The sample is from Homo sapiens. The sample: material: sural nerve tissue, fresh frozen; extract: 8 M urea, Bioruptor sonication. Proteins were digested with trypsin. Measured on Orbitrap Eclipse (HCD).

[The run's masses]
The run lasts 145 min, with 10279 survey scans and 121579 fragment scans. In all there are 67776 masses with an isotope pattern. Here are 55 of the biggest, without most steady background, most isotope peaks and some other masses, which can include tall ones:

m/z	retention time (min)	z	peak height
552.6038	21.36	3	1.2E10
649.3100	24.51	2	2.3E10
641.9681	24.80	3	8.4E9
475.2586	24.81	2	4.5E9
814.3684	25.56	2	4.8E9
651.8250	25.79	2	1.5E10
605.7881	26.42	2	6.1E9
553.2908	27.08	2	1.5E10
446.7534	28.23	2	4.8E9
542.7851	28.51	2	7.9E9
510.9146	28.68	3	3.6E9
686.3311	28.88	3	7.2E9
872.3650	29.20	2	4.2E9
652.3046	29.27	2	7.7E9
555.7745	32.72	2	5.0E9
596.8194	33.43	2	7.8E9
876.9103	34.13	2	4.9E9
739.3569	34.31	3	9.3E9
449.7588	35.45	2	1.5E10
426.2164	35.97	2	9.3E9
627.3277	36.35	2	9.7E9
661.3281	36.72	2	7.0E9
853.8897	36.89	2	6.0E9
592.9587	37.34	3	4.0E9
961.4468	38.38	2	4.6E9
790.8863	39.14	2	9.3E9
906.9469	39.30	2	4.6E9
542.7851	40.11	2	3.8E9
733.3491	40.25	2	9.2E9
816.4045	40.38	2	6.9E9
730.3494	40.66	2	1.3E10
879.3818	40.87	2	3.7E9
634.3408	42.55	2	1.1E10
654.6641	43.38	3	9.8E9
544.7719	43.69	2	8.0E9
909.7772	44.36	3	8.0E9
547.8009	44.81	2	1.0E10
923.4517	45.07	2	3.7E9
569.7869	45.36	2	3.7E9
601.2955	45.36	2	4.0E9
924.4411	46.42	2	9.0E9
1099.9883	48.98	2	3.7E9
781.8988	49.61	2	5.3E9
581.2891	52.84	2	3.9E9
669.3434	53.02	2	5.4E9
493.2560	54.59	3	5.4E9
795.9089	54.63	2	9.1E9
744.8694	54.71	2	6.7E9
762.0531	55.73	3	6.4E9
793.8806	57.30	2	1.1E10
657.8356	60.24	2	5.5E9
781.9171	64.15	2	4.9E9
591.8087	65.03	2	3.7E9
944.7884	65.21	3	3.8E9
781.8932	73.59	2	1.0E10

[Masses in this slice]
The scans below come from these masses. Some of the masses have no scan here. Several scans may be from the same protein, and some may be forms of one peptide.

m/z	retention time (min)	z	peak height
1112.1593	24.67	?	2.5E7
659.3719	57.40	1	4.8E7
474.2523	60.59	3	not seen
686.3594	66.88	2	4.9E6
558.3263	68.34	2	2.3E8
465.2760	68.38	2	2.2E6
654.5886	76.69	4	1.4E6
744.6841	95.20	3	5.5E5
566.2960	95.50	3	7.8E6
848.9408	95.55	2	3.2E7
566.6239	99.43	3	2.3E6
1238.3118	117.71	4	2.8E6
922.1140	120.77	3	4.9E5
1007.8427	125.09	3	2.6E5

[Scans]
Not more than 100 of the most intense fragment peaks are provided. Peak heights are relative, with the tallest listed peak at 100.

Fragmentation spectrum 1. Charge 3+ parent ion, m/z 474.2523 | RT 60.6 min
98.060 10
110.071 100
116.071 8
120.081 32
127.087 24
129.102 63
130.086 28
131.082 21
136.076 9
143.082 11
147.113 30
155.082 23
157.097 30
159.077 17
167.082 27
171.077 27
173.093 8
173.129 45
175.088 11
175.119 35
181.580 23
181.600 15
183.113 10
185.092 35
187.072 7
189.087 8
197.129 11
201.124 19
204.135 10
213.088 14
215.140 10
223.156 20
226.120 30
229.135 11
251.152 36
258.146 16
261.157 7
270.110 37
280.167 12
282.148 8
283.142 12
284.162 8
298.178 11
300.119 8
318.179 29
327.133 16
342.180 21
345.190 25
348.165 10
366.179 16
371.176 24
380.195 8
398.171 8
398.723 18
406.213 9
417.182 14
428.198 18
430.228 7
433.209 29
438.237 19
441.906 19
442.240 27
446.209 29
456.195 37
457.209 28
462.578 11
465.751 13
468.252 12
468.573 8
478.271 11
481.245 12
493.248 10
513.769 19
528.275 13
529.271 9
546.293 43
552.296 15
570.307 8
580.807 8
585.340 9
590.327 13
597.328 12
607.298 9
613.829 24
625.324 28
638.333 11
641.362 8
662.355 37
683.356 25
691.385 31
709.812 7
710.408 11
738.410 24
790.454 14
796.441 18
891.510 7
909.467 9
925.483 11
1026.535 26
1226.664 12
Assignments: 110.07 imm(H) | 129.10 y1-18 | 546.29 y5 | 662.36 y12(2+) | 147.11 y1 | 433.21 y4 | 318.18 y3 | 625.32 b6 | 130.09 y1-17 | 442.24 y12(3+) M+1 | 1026.54 y9 | 683.36 y6 | 738.41 b7 | 613.83 y11(2+) | 342.18 y6(2+) | 131.08 y2(2+) | 441.91 y12(3+) | 513.77 y9(2+) | 438.24 b8(2+) | 796.44 y7 | 398.72 y7(2+) | 366.18 int HLD | 552.30 b10(2+) | 528.28 int PSLTE | 597.33 a6 | 280.17 int PSL-18 | 481.25 int TELH | 1226.66 y11 | 468.25 prec-18(3+) | 925.48 y8 | 478.27 b5-18 | 298.18 int PSL | 529.27 y5-17 | 570.31 y10(2+) | 580.81 b11(2+) | 282.15 b3 | 380.20 int ELH | 261.16 y2
Peptide: PPSLTELHLDGNK (confidence 99%)
From: Decorin (DCN, P07585)

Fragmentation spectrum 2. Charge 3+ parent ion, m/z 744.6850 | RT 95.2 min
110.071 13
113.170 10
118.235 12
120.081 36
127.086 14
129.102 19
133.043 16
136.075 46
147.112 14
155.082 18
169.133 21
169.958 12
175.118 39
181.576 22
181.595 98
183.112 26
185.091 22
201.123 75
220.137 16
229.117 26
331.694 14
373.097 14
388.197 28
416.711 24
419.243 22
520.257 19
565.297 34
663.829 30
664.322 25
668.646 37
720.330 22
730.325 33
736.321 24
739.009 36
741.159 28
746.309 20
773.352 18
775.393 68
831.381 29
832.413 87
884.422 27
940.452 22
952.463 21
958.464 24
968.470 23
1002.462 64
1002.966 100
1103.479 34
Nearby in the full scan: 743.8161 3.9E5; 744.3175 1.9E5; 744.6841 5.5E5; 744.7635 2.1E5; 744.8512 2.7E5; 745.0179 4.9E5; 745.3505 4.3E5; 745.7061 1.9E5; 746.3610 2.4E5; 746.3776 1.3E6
Assignments: 1002.97 y17(2+) M+1 | 832.41 y7 | 201.12 a2 | 775.39 y6 | 1002.46 y17(2+) | 175.12 y1 | 668.65 y17(3+) | 120.08 imm(F) | 739.01 prec-17(3+) | 1103.48 b9 | 565.30 y10(2+) | 388.20 y6(2+) | 229.12 b2 | 416.71 y7(2+) | 720.33 b13-18(2+) | 419.24 y3 | 185.09 int PS | 746.31 int PDDRDF | 155.08 int GP | 133.04 imm(C(cam)) | 127.09 int GP-28
Peptide: EVPDDRDFEPSLGPVC[+57.0215]PFR (confidence 80%)
From: Decorin (DCN, P07585), if the peptide is right

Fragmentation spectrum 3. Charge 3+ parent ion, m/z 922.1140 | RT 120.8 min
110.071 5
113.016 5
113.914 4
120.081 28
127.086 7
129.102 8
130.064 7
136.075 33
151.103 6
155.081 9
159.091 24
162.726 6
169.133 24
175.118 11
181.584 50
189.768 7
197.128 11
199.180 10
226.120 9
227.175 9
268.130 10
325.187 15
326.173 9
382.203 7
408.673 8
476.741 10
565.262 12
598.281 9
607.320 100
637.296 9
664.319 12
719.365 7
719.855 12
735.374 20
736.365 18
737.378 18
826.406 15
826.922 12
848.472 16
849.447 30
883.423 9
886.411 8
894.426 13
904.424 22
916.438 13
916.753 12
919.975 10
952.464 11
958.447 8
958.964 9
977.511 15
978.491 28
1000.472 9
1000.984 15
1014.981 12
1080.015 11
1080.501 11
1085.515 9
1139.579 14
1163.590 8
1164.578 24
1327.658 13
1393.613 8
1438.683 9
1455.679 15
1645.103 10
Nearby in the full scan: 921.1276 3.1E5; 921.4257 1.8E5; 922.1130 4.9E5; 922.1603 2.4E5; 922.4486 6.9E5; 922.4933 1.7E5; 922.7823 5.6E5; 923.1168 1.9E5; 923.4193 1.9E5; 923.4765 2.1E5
Assignments: 607.32 y5 | 136.08 imm(Y) | 849.45 y7 | 978.49 y8 | 120.08 imm(F) | 159.09 imm(W) | 1164.58 y9 | 169.13 int PV-28 | 736.37 y6 | 1455.68 y11 | 826.41 y13(2+) | 325.19 int PVQ | 916.44 prec-17(3+) | 894.43 b9-18 | 664.32 y10(2+) | 565.26 b6 | 175.12 y1 | 197.13 int PV | 1438.68 y11-17 | 1000.47 y16(2+) | 883.42 y14(2+)
Peptide: ASYSGVSLFSNPVQYWEIQ[+0.9840]PSTFR (confidence 95%)
From: Decorin (DCN, P07585)

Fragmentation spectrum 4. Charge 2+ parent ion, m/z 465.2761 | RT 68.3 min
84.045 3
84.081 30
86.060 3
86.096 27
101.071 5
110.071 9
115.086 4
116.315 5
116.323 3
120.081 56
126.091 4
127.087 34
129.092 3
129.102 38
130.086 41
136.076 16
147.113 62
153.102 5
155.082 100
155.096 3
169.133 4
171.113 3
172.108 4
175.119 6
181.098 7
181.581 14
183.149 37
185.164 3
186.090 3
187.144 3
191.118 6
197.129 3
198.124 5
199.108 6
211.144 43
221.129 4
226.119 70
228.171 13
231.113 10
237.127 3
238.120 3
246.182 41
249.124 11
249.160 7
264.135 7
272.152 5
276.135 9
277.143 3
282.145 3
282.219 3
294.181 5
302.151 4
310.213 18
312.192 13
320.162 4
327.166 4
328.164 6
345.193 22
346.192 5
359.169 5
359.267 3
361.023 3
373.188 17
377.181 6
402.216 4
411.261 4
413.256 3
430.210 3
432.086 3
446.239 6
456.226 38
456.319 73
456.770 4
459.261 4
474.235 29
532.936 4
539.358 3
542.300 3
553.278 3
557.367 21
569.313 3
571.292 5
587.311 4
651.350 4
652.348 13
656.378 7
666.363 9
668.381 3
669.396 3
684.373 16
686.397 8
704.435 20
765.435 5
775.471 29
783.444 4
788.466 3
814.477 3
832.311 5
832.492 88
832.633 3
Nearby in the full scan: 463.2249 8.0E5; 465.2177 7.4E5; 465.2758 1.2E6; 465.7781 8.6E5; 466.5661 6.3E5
Assignments: 155.08 b2 | 832.49 y8 | 456.32 y4 | 226.12 b3 | 147.11 y1 | 120.08 imm(F) | 211.14 int PL | 130.09 y1-17 | 246.18 y2 | 129.10 y1-18 | 456.23 b5-18 | 183.15 int PL-28 | 127.09 a2 | 84.08 imm(K-17) | 474.24 b5 | 775.47 y7 | 86.10 imm(L/I) | 345.19 a4 | 557.37 y5 | 704.44 y6 | 310.21 int PLV | 373.19 b4 | 684.37 b7 | 312.19 int TPL | 228.17 y2-18 | 249.12 int FT | 231.11 int FT-18 | 276.14 int GAF | 666.36 b7-18 | 181.10 int TP-18 | 656.38 a7 | 446.24 a5 | 199.11 int TP | 377.18 int GAFT | 765.44 b8-18 | 571.29 b6 | 294.18 int TPL-18 | 198.12 a3 | 302.15 int AFT-18 | 411.26 int TPLV | 459.26 int FTPL | 783.44 b8 | 320.16 int AFT | 221.13 int FT-28 | 359.27 y3 | 171.11 int TP-28 | 539.36 y5-18 | 814.48 y8-18 | 553.28 b6-18
Peptide: PGAFTPLVK (confidence 99%)
From: Decorin (DCN, P07585)

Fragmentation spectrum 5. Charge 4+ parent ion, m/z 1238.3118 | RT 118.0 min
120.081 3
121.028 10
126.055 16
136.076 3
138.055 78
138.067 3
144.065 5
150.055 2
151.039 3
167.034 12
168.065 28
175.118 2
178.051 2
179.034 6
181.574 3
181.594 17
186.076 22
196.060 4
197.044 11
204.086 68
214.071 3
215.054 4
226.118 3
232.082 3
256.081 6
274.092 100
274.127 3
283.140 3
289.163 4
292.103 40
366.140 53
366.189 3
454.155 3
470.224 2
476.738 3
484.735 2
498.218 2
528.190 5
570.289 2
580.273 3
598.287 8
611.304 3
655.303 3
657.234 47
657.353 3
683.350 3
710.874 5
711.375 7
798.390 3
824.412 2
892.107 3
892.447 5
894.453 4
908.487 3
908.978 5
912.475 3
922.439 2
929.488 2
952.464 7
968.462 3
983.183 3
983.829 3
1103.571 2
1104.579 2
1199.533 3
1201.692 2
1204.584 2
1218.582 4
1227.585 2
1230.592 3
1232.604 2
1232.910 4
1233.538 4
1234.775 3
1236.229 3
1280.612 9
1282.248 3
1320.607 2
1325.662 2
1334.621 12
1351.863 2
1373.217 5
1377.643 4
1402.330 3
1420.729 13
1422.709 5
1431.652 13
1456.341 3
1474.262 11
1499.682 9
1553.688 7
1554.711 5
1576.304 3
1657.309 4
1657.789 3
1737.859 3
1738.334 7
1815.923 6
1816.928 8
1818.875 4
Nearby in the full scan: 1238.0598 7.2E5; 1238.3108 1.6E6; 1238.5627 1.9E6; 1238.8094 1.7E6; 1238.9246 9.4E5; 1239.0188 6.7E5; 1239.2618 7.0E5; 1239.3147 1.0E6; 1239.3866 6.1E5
Assignments: no assignments
Peptide: no reliable match

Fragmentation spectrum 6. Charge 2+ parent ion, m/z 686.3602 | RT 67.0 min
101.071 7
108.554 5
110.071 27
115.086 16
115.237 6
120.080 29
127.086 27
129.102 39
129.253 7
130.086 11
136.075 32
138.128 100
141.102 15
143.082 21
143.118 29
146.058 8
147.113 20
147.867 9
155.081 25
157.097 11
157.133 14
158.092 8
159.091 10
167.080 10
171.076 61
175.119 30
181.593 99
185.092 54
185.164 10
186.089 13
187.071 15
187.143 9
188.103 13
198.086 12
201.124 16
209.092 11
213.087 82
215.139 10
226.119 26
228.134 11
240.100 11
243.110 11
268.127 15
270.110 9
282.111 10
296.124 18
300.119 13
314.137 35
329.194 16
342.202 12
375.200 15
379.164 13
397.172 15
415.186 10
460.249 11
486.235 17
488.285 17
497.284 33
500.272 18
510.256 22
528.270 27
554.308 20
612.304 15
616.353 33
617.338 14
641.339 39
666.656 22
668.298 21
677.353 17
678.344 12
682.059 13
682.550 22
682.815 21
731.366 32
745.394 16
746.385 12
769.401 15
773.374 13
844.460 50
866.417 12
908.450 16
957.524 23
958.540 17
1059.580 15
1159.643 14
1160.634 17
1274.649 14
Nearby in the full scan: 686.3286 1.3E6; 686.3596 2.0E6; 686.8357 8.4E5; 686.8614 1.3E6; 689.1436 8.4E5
Assignments: 213.09 b2 | 185.09 a2 | 844.46 y7 | 129.10 y1-18 | 641.34 b6 | 314.14 b3 | 616.35 y5 | 731.37 y6 | 528.27 b5 | 957.52 y8 | 510.26 b5-18 | 147.11 y1 | 296.12 b3-18 | 500.27 a5 | 677.35 prec-18(2+) | 486.24 y4-17 | 375.20 y3 | 397.17 b4-18 | 1159.64 y10 | 1274.65 y11 | 342.20 int LLD | 130.09 y1-17 | 415.19 b4 | 101.07 imm(Q)
Peptide: PDTTLLDLQNNK (confidence 99%)
From: Decorin (DCN, P07585)

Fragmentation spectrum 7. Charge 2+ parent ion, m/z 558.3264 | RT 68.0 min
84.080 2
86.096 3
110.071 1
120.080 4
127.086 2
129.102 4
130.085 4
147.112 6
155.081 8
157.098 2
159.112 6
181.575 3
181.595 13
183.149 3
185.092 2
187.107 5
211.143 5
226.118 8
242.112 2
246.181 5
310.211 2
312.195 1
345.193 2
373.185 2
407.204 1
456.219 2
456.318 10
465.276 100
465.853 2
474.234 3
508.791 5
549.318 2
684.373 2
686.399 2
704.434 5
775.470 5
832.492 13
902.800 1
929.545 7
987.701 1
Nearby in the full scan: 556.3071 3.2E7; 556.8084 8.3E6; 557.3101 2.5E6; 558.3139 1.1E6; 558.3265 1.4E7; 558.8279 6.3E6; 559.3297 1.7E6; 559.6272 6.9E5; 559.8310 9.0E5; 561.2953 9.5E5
Relative to scan 4, the neutral mass is about 186.10 Da heavier. Shared peaks include that scan's y1, y2, y4, y6, y7 and y8.
Assignments: 465.28 y9(2+) | 832.49 y8 | 456.32 y4 | 155.08 int PG | 226.12 int PGA | 929.55 y9 | 147.11 y1 | 159.11 a2 | 246.18 y2 | 704.43 y6 | 211.14 int PL | 775.47 y7 | 508.79 y10(2+) | 187.11 b2 | 120.08 imm(F) | 129.10 y1-18 | 130.09 y1-17 | 474.23 int PGAFT | 183.15 int PL-28 | 86.10 imm(L/I) | 127.09 int PG-28 | 84.08 imm(K-17) | 310.21 int PLV | 373.19 int PGAF | 242.11 int SPG | 185.09 int SP | 549.32 prec-18(2+) | 157.10 int SP-28
Peptide: VSPGAFTPLVK (confidence 99%)
From: Decorin (DCN, P07585)

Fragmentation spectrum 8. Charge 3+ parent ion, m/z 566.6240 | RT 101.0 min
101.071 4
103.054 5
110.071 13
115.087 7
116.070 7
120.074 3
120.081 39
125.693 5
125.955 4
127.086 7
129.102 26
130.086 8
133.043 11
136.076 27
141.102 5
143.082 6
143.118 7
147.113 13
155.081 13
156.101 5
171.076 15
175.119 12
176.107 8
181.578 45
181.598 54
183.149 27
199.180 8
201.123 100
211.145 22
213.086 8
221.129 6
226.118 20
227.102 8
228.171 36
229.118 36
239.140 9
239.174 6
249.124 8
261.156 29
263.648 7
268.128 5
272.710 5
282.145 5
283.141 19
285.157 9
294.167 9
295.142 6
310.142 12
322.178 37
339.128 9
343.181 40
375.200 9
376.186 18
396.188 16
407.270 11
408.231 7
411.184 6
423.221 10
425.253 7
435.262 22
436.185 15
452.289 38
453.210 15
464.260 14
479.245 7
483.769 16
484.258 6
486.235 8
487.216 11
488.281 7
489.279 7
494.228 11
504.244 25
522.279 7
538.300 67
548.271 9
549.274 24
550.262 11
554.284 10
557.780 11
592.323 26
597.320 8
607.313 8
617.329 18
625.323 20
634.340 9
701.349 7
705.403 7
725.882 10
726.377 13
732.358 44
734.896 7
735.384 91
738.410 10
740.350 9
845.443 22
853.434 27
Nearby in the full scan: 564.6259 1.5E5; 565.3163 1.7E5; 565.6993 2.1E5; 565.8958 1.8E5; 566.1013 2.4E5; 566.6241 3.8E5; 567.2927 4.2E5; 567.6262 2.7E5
Assignments: 201.12 a2 | 735.38 y13(2+) | 732.36 y6 | 229.12 b2 | 261.16 y2 | 853.43 b8 | 129.10 y1-18 | 504.24 y4 | 845.44 y7 | 625.32 int PPDTTL | 376.19 y3 | 617.33 y5 | 147.11 y1 | 726.38 y13-18(2+) | 310.14 int PPD | 487.22 y4-17 | 423.22 b4 | 740.35 b7 | 130.09 y1-17 | 486.24 y4-18 | 101.07 imm(Q)
Peptide: DLPPDTTLLDLQN[+0.9840]NK (confidence 85%); alternatively DLPPDTTLLDLQNN[+0.9840]K (confidence 5%); alternatively DLPPDTTLLDLQ[+0.9840]NNK (confidence 5%)
From: Decorin (DCN, P07585)

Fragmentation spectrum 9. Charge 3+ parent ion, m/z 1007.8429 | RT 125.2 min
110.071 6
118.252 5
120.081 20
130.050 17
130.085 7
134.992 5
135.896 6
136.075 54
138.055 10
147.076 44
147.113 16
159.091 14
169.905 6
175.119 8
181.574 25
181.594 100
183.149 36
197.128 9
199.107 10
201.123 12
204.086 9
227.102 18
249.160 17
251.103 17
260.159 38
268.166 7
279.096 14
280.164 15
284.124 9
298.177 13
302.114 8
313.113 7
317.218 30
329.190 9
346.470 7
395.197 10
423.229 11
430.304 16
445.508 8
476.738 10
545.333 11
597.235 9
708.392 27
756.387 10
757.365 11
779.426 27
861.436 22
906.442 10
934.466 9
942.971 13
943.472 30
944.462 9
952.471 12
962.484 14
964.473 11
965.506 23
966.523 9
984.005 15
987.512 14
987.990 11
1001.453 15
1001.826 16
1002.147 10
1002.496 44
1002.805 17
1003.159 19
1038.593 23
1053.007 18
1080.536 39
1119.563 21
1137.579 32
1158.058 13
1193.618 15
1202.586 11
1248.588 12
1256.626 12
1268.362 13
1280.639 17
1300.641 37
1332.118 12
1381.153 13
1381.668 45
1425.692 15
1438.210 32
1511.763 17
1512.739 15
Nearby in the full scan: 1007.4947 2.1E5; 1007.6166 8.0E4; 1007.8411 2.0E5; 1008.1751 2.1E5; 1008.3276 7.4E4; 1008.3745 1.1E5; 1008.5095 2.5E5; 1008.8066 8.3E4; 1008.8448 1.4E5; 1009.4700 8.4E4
Assignments: 136.08 imm(Y) | 1080.54 y9 | 1300.64 b11 | 1137.58 b10 | 317.22 y3 | 779.43 y7 | 708.39 y6 | 965.51 y8 | 861.44 y16(2+) | 1119.56 b10-18 | 249.16 a2 | 1280.64 y11 | 147.11 y1 | 1001.83 prec-18(3+) | 430.30 y4 | 1193.62 y10 | 280.16 int PIS-18 | 159.09 imm(W) | 942.97 y17(2+) | 298.18 int PIS | 545.33 y5 | 934.47 y17-17(2+) | 130.09 y1-17 | 268.17 int GPI
Peptide: YIYGPIESTIYPISGSSLDWAYDLGIK (confidence 99%)
From: Mast cell carboxypeptidase A (CPA3, P15088)

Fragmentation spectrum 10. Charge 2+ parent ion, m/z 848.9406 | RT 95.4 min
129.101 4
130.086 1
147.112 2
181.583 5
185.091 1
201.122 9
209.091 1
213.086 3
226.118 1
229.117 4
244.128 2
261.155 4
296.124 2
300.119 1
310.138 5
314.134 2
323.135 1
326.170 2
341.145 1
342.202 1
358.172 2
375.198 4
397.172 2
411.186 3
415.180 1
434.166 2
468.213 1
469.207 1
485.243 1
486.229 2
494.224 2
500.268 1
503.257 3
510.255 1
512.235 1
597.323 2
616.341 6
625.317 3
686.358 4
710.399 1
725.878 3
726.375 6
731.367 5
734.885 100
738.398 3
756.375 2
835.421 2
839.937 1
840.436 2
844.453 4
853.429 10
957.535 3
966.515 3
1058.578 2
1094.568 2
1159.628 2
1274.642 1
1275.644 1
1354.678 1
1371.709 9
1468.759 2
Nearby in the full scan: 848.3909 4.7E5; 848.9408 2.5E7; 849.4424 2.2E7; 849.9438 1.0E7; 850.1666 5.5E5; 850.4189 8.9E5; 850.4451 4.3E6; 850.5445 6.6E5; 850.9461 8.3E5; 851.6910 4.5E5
Against scan 8, this peptide measures about 0.98 Da lighter. The peaks in common include that scan's b2, b8, y1 and y2. Moved by the same mass: that scan's y3 to 375.20, y4 to 503.26, y5 to 616.34, y6 to 731.37, y7 to 844.45.
Assignments: 734.89 y13(2+) | 853.43 b8 | 201.12 a2 | 1371.71 y12 | 616.34 y5 | 726.38 y13-17(2+) | 310.14 int PPD | 731.37 y6 | 844.45 y7 | 375.20 y3 | 129.10 y1-18 | 261.16 y2 | 229.12 b2 | 686.36 y12(2+) | 625.32 int PPDTTL | 213.09 int PD | 503.26 y4 | 725.88 y13-18(2+) | 966.52 b9 | 957.54 y8 | 411.19 int PPDT | 1159.63 y10 | 1058.58 y9 | 1468.76 y13 | 486.23 y4-17 | 314.13 int PDT | 326.17 b3 | 840.44 prec-17(2+) | 244.13 y2-17 | 147.11 y1 | 835.42 b8-18 | 358.17 y3-17 | 296.12 int PDT-18 | 185.09 int PD-28 | 839.94 prec-18(2+) | 342.20 int LLD | 1275.64 y11 M+1 | 512.24 int PPDTT | 1274.64 y11 | 1354.68 y12-17 | 485.24 y4-18 | 415.18 int PDTT | 130.09 y1-17
Peptide: DLPPDTTLLDLQNNK (confidence 99%)
From: Decorin (DCN, P07585)

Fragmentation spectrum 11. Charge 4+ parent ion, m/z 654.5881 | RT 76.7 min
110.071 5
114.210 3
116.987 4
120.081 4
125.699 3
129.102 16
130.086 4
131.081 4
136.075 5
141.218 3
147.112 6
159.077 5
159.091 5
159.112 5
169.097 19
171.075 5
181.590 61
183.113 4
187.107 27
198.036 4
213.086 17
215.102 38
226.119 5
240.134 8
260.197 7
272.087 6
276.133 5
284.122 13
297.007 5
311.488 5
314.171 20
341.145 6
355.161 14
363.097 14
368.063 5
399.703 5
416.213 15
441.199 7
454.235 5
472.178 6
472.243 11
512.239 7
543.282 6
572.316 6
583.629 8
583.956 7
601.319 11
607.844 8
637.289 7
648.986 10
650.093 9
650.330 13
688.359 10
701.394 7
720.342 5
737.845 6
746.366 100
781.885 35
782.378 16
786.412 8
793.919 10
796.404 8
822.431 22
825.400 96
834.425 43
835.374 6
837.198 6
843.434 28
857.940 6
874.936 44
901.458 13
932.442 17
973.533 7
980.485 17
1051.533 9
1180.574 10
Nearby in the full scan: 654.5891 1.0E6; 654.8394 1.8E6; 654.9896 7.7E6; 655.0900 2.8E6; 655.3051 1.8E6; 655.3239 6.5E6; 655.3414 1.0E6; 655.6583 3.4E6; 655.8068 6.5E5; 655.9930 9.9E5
Assignments: 822.43 y18(2+) | 129.10 y1-18 | 416.21 y4 | 650.33 prec-17(4+) | 901.46 b8 | 601.32 y6 | 793.92 y17(2+) | 688.36 y7 | 650.09 prec-18(4+) | 796.40 b7-18 | 607.84 y13(2+) | 973.53 y10 | 147.11 y1 | 857.94 y19(2+) | 572.32 y12(2+) | 130.09 y1-17
Peptide: TKPQDMISAGGESVAGITAISGKPGDK (confidence 90%)
From: Calpastatin (CAST, P20810)

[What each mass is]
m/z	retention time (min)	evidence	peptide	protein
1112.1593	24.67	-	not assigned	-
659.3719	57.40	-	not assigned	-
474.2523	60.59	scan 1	PPSLTELHLDGNK	DCN
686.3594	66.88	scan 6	PDTTLLDLQNNK	DCN
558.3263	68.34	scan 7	VSPGAFTPLVK	DCN
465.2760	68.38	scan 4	PGAFTPLVK	DCN
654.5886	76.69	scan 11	TKPQDMISAGGESVAGITAISGKPGDK	CAST
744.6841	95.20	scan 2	EVPDDRDFEPSLGPVC[+57.0215]PFR (uncertain)	DCN, if the peptide is right
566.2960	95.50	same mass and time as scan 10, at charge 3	DLPPDTTLLDLQNNK	DCN
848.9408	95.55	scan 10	DLPPDTTLLDLQNNK	DCN
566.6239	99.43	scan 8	DLPPDTTLLDLQN[+0.9840]NK (site uncertain)	DCN
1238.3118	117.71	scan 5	not assigned	-
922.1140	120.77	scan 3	ASYSGVSLFSNPVQYWEIQ[+0.9840]PSTFR	DCN
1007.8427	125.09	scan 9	YIYGPIESTIYPISGSSLDWAYDLGIK	CPA3

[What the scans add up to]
- Scans 1, 3, 4, 6, 7, 8 and 10: 6 peptides of Decorin (DCN, P07585). These scans cover residues 78-92, 120-130, 220-232 and 322-345 of its 359 residues. Scan 2 may belong here too.